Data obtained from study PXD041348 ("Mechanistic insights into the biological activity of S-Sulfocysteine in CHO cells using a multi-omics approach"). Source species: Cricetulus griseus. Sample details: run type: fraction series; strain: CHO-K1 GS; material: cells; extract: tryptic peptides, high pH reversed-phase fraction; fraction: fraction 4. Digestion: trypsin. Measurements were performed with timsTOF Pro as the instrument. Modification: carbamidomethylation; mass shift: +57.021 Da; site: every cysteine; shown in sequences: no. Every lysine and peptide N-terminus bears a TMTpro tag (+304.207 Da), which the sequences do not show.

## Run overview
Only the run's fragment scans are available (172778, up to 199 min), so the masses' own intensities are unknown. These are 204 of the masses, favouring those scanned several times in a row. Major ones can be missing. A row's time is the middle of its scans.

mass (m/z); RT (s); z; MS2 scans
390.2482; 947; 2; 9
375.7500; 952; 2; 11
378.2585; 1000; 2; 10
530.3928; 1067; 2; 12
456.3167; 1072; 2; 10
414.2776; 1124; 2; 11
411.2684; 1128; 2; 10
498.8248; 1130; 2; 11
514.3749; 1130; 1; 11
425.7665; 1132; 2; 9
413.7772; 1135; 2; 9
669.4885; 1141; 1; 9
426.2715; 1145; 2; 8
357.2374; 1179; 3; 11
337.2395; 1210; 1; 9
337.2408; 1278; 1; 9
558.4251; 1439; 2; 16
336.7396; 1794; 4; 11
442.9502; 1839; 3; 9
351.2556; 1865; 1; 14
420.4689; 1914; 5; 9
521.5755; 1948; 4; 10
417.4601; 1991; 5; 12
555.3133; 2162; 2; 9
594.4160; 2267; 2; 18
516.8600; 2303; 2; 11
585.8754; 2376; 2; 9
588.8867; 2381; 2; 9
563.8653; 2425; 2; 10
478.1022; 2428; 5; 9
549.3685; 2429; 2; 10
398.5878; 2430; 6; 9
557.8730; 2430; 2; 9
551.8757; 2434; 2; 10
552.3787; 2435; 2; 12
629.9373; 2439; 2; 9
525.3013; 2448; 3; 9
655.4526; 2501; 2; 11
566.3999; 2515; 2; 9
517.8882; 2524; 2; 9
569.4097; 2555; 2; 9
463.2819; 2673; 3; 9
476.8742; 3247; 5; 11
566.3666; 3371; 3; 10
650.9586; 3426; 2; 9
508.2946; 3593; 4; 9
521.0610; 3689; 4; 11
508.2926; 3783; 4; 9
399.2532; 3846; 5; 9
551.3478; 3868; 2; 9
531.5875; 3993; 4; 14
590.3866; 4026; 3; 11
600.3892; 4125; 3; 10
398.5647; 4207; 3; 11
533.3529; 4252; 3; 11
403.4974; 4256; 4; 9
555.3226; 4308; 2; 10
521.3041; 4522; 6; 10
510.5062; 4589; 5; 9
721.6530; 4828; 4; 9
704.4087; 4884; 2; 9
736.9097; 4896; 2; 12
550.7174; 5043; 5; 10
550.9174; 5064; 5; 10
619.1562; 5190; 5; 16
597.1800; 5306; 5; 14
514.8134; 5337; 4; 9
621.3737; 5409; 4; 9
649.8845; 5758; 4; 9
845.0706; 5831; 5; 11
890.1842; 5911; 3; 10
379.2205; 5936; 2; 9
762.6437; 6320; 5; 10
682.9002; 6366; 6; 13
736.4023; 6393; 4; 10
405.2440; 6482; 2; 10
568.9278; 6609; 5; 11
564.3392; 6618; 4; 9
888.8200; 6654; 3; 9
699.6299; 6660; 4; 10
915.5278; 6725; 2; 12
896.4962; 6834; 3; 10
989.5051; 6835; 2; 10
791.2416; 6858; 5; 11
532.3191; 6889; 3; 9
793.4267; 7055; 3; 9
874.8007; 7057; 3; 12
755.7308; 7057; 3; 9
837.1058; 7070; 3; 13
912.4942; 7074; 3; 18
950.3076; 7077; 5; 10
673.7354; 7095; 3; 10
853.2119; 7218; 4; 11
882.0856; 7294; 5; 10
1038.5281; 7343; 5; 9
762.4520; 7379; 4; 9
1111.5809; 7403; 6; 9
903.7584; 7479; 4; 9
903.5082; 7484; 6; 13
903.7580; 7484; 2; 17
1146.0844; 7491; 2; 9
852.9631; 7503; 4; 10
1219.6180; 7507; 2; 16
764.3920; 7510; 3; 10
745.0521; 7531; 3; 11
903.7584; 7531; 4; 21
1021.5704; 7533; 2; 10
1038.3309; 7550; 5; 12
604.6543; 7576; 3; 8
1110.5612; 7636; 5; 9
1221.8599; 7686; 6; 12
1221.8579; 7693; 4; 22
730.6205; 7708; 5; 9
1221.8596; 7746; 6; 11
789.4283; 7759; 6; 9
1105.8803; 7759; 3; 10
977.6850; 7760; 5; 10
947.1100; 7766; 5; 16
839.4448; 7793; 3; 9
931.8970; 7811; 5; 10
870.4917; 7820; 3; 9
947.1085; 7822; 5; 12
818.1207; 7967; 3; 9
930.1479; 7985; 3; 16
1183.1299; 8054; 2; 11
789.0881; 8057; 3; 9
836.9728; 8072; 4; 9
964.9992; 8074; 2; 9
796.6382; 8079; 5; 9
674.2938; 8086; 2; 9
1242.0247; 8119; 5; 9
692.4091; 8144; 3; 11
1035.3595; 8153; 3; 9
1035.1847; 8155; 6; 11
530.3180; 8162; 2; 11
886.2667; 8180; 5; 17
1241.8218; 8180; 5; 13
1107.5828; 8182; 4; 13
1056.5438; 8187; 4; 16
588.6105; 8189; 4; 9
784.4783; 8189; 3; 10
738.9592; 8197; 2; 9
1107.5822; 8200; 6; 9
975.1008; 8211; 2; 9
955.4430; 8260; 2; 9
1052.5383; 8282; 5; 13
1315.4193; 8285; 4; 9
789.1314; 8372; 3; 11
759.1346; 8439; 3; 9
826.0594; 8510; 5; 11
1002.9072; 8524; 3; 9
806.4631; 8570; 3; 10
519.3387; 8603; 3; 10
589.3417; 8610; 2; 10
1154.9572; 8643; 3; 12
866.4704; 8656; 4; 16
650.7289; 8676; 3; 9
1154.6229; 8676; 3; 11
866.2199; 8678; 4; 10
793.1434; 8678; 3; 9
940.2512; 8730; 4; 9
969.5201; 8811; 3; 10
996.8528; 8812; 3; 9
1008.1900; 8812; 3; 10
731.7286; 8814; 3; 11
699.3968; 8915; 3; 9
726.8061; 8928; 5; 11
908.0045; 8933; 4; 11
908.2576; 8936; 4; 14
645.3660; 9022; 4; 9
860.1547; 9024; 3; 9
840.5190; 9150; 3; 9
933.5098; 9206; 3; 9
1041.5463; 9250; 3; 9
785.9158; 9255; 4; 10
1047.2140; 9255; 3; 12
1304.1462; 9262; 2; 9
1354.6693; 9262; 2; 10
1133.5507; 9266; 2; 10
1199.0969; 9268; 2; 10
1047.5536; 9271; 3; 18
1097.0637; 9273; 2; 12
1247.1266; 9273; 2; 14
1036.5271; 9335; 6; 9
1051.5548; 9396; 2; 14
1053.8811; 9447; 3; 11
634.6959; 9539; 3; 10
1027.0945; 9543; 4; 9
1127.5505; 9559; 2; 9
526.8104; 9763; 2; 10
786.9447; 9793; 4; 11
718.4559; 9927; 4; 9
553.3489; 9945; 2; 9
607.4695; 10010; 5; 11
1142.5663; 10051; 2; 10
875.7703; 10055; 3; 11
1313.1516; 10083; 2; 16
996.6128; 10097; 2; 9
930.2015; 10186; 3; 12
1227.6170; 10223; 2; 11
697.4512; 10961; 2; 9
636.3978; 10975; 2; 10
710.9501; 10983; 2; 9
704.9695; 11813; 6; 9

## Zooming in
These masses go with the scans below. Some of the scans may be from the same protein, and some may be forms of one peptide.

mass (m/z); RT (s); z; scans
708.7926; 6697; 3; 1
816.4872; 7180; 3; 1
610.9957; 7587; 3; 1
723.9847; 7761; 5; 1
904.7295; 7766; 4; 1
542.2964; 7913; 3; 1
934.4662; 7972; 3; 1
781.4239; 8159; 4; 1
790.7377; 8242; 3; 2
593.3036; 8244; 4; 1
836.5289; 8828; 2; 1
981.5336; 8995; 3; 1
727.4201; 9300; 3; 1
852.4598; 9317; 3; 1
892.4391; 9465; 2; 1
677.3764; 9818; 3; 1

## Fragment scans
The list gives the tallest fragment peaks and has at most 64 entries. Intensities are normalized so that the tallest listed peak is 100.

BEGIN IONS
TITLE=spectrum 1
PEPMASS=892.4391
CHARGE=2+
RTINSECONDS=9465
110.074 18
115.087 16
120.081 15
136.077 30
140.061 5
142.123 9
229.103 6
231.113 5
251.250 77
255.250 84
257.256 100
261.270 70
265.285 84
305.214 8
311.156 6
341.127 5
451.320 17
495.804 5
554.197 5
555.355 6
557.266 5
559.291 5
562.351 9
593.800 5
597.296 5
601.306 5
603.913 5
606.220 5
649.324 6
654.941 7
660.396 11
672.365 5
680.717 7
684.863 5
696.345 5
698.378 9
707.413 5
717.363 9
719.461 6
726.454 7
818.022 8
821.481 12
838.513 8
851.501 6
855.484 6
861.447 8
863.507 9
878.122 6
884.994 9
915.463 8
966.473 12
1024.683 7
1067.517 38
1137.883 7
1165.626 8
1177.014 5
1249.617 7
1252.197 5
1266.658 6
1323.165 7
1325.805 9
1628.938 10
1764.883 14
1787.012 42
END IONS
Putative peptide: FGYYMTPCILTN (30%)
Source protein: 4-trimethylaminobutyraldehyde dehydrogenase (Aldh9a1, A0A8C2N043), if the peptide is right
Peak assignments: 1067.517 b6, 136.077 imm Y, 120.081 imm F, 966.473 b5, 717.363 y6, 305.214 cleaved tag, 672.365 b3

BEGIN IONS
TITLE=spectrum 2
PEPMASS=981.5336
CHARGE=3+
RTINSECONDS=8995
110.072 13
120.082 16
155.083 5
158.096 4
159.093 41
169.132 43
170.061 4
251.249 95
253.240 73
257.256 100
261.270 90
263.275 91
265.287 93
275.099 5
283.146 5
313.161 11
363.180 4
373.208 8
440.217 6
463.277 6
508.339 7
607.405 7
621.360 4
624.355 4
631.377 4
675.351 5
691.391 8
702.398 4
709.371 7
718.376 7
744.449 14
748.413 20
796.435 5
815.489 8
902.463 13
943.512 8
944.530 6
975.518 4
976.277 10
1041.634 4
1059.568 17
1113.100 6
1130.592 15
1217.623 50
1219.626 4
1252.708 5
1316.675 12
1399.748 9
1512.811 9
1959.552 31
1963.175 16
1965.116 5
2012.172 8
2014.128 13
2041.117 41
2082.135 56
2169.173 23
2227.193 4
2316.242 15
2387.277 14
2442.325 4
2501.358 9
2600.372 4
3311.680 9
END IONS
Putative peptide: SAPALACGNAMIFKPSPFTPVSA (75%)
Source protein: 4-trimethylaminobutyraldehyde dehydrogenase (Aldh9a1, A0A8C2N043), if the peptide is right
Peak assignments: 1217.623 b10, 2041.117 b14, 120.082 imm F, 744.449 b5, 902.463 y9, 373.208 y4, 815.489 b6, 718.376 y7, 463.277 b2, 1113.100 b16++, 975.518 b7, 631.377 b4

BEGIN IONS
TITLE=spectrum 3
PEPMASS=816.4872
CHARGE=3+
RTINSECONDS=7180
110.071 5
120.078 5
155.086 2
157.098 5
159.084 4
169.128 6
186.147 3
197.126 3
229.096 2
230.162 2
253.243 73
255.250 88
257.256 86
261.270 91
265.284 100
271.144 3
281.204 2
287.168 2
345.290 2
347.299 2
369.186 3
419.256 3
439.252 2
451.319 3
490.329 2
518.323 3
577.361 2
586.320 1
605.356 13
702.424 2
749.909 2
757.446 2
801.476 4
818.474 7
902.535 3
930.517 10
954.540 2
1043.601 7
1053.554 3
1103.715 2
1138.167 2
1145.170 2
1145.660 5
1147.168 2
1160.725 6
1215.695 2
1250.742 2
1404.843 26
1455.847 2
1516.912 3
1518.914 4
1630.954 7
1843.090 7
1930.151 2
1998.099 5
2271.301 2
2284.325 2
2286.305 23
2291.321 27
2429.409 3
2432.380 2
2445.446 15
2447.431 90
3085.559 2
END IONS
Putative peptide: NVSPVELPFGGYKK (90%)
Source protein: 4-trimethylaminobutyraldehyde dehydrogenase (Aldh9a1, A0A8C2N043)
Peak assignments: 2447.431 precursor, 1404.843 y7, 605.356 b3, 930.517 b6, 1043.601 b7, 1843.090 y11, 1160.725 y5, 120.078 imm F, 801.476 b5, 518.323 b2, 419.256 b1, 451.319 y1, 490.329 a2, 577.361 a3

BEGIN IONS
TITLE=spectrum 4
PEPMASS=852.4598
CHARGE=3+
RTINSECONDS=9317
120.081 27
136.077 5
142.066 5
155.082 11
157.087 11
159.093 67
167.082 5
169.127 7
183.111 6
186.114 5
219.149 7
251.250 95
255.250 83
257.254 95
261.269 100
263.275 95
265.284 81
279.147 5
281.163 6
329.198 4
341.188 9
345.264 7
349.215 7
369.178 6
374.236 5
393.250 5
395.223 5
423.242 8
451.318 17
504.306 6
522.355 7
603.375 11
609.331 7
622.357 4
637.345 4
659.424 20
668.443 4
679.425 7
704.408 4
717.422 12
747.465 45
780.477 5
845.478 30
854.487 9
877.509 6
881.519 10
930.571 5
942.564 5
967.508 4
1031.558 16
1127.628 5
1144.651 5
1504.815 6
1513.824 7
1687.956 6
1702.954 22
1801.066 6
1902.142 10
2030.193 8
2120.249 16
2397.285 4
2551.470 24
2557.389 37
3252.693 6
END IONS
Putative peptide: AAGVNQWLEVFCEPQAK (99%)
Source protein: p125 (Xpc, G3GS15)
Peak assignments: 159.093 imm W, 747.465 y4, 845.478 b6, 120.081 imm F, 451.318 y1, 1031.558 b7, 717.422 b5, 603.375 b4, 522.355 y2, 504.306 b3, 1144.651 b8, 374.236 y4++

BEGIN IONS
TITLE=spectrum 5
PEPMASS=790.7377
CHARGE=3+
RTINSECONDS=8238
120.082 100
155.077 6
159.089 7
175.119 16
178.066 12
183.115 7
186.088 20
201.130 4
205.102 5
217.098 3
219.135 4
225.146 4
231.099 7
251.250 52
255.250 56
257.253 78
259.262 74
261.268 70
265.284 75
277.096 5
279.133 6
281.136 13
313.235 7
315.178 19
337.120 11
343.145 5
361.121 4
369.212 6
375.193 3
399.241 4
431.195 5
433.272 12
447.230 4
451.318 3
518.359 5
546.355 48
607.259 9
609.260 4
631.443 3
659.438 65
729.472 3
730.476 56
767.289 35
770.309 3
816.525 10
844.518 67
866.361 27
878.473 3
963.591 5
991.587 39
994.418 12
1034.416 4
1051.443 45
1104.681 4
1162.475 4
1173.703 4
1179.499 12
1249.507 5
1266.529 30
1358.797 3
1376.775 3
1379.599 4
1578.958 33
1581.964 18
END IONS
Putative peptide: GALLANFLSQGQVCCNGTR (99%)
Source protein: 4-trimethylaminobutyraldehyde dehydrogenase (Aldh9a1, A0A8C2N043)
Peak assignments: 120.082 imm F, 844.518 b6, 659.438 b4, 730.476 b5, 546.355 b3, 1051.443 y9, 991.587 b7, 767.289 y6, 1266.529 y11, 866.361 y7, 186.088 int AN, 315.178 y3-H2O, 175.119 y1, 1179.499 y10, 994.418 y8, 433.272 b2, 816.525 a6, 607.259 y5, 1249.507 y11-NH3, 518.359 a3, 963.591 a7, 1162.475 y10-NH3, 1379.599 y12, 1173.703 b9-H2O, 447.230 y4, 1034.416 y9-NH3, 1104.681 b8, 1376.775 b11, 631.443 a4

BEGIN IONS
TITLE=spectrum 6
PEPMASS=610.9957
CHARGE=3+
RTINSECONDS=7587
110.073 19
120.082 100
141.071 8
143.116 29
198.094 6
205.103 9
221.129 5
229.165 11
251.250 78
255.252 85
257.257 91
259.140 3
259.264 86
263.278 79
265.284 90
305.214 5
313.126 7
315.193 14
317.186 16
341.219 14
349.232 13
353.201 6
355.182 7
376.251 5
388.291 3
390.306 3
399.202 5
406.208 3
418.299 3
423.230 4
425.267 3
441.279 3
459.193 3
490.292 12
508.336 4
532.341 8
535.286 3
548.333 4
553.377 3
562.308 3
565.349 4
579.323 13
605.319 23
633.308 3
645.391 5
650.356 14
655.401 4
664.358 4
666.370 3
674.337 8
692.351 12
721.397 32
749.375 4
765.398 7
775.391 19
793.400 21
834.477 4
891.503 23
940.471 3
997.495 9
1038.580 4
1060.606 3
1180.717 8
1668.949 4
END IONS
Putative peptide: ANDSTFGLAAGVFTR (99%)
Source protein: 4-trimethylaminobutyraldehyde dehydrogenase (Aldh9a1, A0A8C2N043)
Peak assignments: 120.082 imm F, 721.397 y7, 605.319 b3, 891.503 y9, 793.400 b5, 775.391 b5-H2O, 650.356 y6, 579.323 y5, 692.351 b4, 490.292 b2, 997.495 b7, 674.337 b4-H2O, 305.214 cleaved tag, 376.251 b1, 834.477 y8, 423.230 y3, 664.358 a4, 1038.580 y10, 406.208 y3-NH3, 940.471 b6, 259.140 y2-NH3

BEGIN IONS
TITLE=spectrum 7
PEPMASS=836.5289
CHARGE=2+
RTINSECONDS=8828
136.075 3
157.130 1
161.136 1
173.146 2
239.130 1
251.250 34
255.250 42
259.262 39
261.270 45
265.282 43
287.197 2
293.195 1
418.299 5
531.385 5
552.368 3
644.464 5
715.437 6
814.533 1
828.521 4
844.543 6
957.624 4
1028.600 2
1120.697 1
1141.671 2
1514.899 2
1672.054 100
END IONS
Putative peptide: LLLAEIYTK (90%)
Source protein: 4-trimethylaminobutyraldehyde dehydrogenase (Aldh9a1, A0A8C2N043)
Peak assignments: 1672.054 precursor, 715.437 y3, 844.543 b5, 531.385 b2, 418.299 b1, 644.464 b3, 957.624 b6, 828.521 y4, 136.075 imm Y, 552.368 y2, 1028.600 y6, 1141.671 y7, 1120.697 b7

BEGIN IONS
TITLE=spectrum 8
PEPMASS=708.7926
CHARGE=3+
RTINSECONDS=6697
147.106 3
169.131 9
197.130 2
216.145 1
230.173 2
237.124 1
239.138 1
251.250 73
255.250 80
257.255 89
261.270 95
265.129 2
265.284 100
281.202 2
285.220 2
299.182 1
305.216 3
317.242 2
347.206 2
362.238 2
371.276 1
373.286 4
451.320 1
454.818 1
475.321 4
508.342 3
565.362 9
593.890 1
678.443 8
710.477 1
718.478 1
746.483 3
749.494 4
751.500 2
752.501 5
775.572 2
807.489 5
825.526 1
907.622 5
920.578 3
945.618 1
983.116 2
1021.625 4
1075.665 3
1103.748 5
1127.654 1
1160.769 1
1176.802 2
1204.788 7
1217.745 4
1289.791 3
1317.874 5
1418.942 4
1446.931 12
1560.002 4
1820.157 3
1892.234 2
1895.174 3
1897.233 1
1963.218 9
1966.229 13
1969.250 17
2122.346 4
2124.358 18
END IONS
Putative peptide: GIKPVTLELGGK (90%)
Source protein: 4-trimethylaminobutyraldehyde dehydrogenase (Aldh9a1, A0A8C2N043)
Peak assignments: 2124.358 precursor, 1446.931 b8, 565.362 y3, 678.443 y4, 1204.788 b6, 807.489 y5, 907.622 b3, 1103.748 b5, 1317.874 b7, 1560.002 b9, 475.321 b2, 1217.745 y9, 1021.625 y7, 920.578 y6, 305.216 cleaved tag, 508.342 y2, 1176.802 a6, 362.238 b1, 451.320 y1, 593.890 b6-H2O++, 825.526 y10++

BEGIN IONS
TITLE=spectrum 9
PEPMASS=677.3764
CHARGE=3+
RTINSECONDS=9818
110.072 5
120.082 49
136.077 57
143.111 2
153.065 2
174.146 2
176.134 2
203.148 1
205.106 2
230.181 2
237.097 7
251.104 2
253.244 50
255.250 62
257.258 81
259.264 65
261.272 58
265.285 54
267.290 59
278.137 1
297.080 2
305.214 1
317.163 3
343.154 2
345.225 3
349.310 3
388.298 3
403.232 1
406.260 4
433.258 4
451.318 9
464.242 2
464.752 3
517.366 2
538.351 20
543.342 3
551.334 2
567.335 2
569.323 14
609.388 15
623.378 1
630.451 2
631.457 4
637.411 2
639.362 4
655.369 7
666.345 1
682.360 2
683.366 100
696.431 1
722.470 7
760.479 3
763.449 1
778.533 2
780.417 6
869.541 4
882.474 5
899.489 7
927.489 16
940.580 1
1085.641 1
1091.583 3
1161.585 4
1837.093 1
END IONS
Putative peptide: TYNPFYAFLASK (99%)
Source protein: Nucleolar MIF4G domain-containing protein 1 (A0A8C2MMT3)
Peak assignments: 683.366 b3, 136.077 imm Y, 120.082 imm F, 538.351 y2, 927.489 b5, 609.388 y3, 569.323 b2, 451.318 y1, 722.470 y4, 655.369 a3, 899.489 a5, 780.417 b4, 869.541 y5, 1161.585 b7, 406.260 b1, 666.345 b3-NH3, 305.214 cleaved tag, 940.580 y6, 403.232 int AFLA

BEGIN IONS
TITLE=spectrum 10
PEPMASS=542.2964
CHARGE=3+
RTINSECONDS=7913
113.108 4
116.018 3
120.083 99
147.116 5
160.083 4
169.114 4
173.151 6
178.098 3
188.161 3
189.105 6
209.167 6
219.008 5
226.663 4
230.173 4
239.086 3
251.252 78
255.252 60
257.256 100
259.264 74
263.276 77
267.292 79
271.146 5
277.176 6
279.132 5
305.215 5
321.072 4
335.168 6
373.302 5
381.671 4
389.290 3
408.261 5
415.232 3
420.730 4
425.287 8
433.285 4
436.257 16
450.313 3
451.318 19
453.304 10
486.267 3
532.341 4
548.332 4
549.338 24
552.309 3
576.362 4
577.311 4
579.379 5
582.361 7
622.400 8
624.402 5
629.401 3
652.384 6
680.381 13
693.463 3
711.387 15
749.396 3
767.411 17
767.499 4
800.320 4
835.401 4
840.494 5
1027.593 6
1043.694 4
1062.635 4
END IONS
Putative peptide: MIMSFEMK (85%)
Source protein: U2 snRNP-associated SURP motif-containing protein (U2surp, A0A061I1F7)
Peak assignments: 120.083 imm F, 549.338 b2, 451.318 y1, 767.411 b4, 436.257 b1, 680.381 b3, 582.361 y2, 652.384 a3, 305.215 cleaved tag, 408.261 a1, 420.730 y4-H2O++, 749.396 b4-H2O

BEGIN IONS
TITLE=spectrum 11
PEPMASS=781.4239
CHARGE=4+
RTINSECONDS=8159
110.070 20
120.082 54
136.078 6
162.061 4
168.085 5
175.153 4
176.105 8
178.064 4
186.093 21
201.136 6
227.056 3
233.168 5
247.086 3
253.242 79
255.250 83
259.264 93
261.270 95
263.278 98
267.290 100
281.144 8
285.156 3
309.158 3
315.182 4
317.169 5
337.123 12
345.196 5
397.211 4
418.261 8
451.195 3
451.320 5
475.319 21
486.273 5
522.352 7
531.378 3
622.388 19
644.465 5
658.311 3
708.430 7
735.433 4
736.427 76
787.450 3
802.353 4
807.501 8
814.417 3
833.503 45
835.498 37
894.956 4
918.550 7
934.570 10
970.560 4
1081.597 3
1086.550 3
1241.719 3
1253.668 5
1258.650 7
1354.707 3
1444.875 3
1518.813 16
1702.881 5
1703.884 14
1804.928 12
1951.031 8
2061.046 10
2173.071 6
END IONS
Putative peptide: GLFNVVQGGAATGQFLCQHPDVAK (99%)
Source protein: 4-trimethylaminobutyraldehyde dehydrogenase (Aldh9a1, A0A8C2N043)
Peak assignments: 736.427 b4, 120.082 imm F, 833.503 y5, 835.498 b5, 475.319 b2, 110.070 imm H, 622.388 b3, 1518.813 y10, 1703.884 y12, 1804.928 y13, 934.570 b6, 2061.046 y17, 807.501 a5, 522.352 y2, 708.430 a4, 1258.650 y8, 451.320 y1, 970.560 y6, 1354.707 y9-NH3, 1081.597 y7-NH3, 285.156 int VQG, 1086.550 y18-NH3++

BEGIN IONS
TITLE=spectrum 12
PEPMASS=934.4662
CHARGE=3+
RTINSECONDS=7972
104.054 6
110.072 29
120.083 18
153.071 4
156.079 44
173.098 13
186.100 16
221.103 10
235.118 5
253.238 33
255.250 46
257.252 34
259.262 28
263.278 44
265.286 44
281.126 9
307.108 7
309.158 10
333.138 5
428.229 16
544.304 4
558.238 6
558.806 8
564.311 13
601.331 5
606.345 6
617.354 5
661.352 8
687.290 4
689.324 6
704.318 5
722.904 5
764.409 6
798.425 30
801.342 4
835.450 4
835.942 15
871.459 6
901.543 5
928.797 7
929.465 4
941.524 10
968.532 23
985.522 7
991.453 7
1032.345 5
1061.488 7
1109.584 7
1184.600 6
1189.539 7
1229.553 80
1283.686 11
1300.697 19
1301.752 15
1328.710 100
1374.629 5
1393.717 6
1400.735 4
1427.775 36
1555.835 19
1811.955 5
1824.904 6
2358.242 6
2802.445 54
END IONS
Putative peptide: AGMPHGLFNVVQGGAATGQFLCQH (99%)
Source protein: 4-trimethylaminobutyraldehyde dehydrogenase (Aldh9a1, A0A8C2N043)
Peak assignments: 1328.710 b10, 1229.553 y12-NH3, 156.079 y1, 1427.775 b11, 798.425 b5, 110.072 imm H, 968.532 b7, 1555.835 b12, 120.083 imm F, 428.229 b6++, 564.311 b3, 1061.488 y9, 1189.539 y11, 928.797 precursor-NH3+++, 985.522 b18++, 104.054 imm M, 2358.242 b21, 704.318 y5, 235.118 int PH, 1374.629 y13, 1811.955 b16, 687.290 y5-NH3, 835.450 b14++

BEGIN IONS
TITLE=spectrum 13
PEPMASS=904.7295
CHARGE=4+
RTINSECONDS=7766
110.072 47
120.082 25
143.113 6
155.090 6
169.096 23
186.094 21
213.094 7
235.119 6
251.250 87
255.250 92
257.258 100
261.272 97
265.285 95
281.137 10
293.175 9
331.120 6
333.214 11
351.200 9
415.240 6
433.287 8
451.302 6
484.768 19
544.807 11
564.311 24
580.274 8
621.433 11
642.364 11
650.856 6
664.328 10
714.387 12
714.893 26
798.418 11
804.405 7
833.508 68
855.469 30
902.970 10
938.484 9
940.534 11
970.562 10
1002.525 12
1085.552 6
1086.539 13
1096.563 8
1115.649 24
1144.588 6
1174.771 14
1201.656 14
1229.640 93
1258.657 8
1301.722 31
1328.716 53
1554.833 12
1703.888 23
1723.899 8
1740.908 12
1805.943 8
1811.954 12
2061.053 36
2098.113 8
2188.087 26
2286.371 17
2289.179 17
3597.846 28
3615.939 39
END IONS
Compared with scan 11, this peptide measures about 493.22 Da heavier. Shared peaks include that scan's y5, y6, y8, y12 and y17. Moved by the same mass: that scan's b4 to 1229.640 (b9 here), b5 to 1328.716 (b10 here).
Putative peptide: AGMPHGLFNVVQGGAATGQFLCQHPDVAK (99%)
Source protein: 4-trimethylaminobutyraldehyde dehydrogenase (Aldh9a1, A0A8C2N043)
Peak assignments: 1229.640 b9, 833.508 y5, 1328.716 b10, 110.072 imm H, 2061.053 y17, 120.082 imm F, 564.311 b3, 1703.888 y12, 484.768 b7++, 1086.539 y18-NH3++, 1811.954 b16, 714.387 b11++, 1002.525 y16++, 1740.908 b15, 798.418 b5, 621.433 y3, 902.970 y13++, 970.562 y6, 938.484 y14++, 1723.899 b15-NH3, 1258.657 y8, 2098.113 b19, 1144.588 y19++

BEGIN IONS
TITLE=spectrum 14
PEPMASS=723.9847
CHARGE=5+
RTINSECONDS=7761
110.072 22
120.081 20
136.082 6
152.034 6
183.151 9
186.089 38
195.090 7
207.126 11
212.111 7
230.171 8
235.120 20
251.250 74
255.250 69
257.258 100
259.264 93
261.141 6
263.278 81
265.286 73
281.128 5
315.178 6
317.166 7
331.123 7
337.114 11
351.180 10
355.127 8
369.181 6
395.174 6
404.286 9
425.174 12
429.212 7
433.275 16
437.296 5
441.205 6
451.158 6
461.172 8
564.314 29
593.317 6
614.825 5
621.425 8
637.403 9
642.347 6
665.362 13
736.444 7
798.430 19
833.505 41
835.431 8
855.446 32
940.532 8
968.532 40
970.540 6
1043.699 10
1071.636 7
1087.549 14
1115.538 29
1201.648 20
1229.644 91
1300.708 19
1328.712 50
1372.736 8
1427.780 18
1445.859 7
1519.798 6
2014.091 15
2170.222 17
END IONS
The same neutral mass as scan 13, in a different charge state and at about the same time. The peaks in common include scan 13's b3, b5, b9, b10, y3 and y5.
Putative peptide: AGMPHGLFNVVQGGAATGQFLCQHPDVAK (90%)
Source protein: 4-trimethylaminobutyraldehyde dehydrogenase (Aldh9a1, A0A8C2N043)
Peak assignments: 1229.644 b9, 1328.712 b10, 833.505 y5, 968.532 b7, 186.089 int GGA, 855.446 b6, 564.314 b3, 110.072 imm H, 120.081 imm F, 1201.648 a9, 1300.708 a10, 798.430 b5, 1427.780 b11, 433.275 b2, 940.532 a7, 621.425 y3

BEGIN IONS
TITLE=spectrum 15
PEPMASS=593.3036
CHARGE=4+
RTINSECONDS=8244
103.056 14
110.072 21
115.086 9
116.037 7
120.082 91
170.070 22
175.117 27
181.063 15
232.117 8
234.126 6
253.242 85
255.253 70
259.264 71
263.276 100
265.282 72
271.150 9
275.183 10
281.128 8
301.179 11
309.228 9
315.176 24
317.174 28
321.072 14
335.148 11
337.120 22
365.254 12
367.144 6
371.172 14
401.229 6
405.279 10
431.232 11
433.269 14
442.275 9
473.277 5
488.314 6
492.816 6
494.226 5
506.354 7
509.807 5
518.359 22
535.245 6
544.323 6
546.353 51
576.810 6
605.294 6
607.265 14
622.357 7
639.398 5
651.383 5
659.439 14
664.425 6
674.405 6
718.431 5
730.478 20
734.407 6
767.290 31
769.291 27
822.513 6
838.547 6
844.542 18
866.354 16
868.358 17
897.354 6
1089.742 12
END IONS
The same neutral mass as scan 5, at another charge and at about the same time. The peaks in common include that scan's b2, b3, b4, b5, y1, y5, y6 and y7.
Putative peptide: GALLANFLSQGQVCCNGTR (90%)
Source protein: 4-trimethylaminobutyraldehyde dehydrogenase (Aldh9a1, A0A8C2N043)
Peak assignments: 120.082 imm F, 546.353 b3, 767.290 y6, 175.117 y1, 315.176 y3-H2O, 518.359 a3, 730.478 b5, 866.354 y7, 659.439 b4, 433.269 b2, 607.265 y5, 405.279 a2

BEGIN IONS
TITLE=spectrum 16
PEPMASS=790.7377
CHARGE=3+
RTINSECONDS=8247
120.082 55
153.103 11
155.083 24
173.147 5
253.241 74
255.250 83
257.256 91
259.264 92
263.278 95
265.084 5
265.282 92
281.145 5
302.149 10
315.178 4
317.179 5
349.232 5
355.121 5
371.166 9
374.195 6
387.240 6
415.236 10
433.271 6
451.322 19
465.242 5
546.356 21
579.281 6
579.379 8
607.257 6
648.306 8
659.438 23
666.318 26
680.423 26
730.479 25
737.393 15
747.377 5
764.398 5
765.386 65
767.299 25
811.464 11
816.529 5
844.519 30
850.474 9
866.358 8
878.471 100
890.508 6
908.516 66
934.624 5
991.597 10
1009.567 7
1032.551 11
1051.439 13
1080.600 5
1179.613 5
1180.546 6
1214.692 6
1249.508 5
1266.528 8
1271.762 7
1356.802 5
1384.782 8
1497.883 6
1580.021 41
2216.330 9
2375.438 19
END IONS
Same precursor as scan 5 and at about the same time. The peaks in common include scan 5's b5, b6, b7, y5, y6, y7, y9 and y11.
Putative peptide: GALLANFLSQGQVCCNGTR (99%)
Source protein: 4-trimethylaminobutyraldehyde dehydrogenase (Aldh9a1, A0A8C2N043)
Peak assignments: 120.082 imm F, 844.519 b6, 767.299 y6, 730.479 b5, 659.438 b4, 546.356 b3, 1051.439 y9, 991.597 b7, 1266.528 y11, 866.358 y7, 433.271 b2, 607.257 y5, 816.529 a6, 1249.508 y11-NH3, 315.178 y3-H2O

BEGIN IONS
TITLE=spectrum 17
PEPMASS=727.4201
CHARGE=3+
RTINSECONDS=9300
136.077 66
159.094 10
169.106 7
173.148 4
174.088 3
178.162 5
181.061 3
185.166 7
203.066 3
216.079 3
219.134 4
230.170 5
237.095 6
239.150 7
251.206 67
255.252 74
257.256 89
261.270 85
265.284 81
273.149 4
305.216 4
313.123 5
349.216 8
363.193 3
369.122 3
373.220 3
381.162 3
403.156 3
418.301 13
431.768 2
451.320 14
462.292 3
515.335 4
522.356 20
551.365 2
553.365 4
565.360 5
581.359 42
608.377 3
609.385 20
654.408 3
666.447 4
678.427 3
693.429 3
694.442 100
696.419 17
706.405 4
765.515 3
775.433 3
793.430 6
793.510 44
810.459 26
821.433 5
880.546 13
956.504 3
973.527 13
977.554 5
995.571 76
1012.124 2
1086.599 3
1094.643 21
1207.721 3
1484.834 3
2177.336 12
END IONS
Putative peptide: LYLVSDVLYNSSAK (99%)
Source protein: U2 snRNP-associated SURP motif-containing protein (U2surp, A0A061I1F7)
Peak assignments: 694.442 b3, 995.571 b6, 136.077 imm Y, 793.510 b4, 581.359 b2, 810.459 y5, 1094.643 b7, 522.356 y2, 609.385 y3, 696.419 y4, 451.320 y1, 418.301 b1, 973.527 y6, 880.546 b5, 793.430 y5-NH3, 977.554 b6-H2O, 305.216 cleaved tag, 553.365 a2, 666.447 a3, 1086.599 y7, 203.066 int SD, 956.504 y6-NH3, 765.515 a4, 1484.834 b10, 1207.721 b8

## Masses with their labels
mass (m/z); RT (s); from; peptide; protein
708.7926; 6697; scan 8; GIKPVTLELGGK; Aldh9a1
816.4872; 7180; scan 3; NVSPVELPFGGYKK; Aldh9a1
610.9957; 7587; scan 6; ANDSTFGLAAGVFTR; Aldh9a1
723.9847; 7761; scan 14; AGMPHGLFNVVQGGAATGQFLCQHPDVAK; Aldh9a1
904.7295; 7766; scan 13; AGMPHGLFNVVQGGAATGQFLCQHPDVAK; Aldh9a1
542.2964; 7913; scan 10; MIMSFEMK; U2surp
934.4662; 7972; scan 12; AGMPHGLFNVVQGGAATGQFLCQH; Aldh9a1
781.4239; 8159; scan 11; GLFNVVQGGAATGQFLCQHPDVAK; Aldh9a1
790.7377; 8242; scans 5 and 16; GALLANFLSQGQVCCNGTR; Aldh9a1
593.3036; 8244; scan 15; GALLANFLSQGQVCCNGTR; Aldh9a1
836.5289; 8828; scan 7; LLLAEIYTK; Aldh9a1
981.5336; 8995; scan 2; SAPALACGNAMIFKPSPFTPVSA (uncertain); Aldh9a1, if the peptide is right
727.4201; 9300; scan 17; LYLVSDVLYNSSAK; U2surp
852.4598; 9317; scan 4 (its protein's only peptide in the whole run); AAGVNQWLEVFCEPQAK; Xpc (rests on one peptide)
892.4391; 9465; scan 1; FGYYMTPCILTN (only a guess); Aldh9a1, if the peptide is right
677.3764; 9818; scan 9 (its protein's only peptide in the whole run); TYNPFYAFLASK; Nucleolar MIF4G domain-containing protein 1 (A0A8C2MMT3) (rests on one peptide)

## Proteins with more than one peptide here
- Scans 3, 5, 6, 7, 8, 11, 12, 13, 14, 15 and 16: 8 peptides of 4-trimethylaminobutyraldehyde dehydrogenase (Aldh9a1, A0A8C2N043). These scans cover residues 214-251, 271-282, 299-317, 436-450 and 473-486 of its 521 residues. Scans 1 and 2 may belong here too.
- Scans 10 and 17: 2 peptides of U2 snRNP-associated SURP motif-containing protein (U2surp, A0A061I1F7). These scans cover residues 342-349 and 595-608 of its 1029 residues.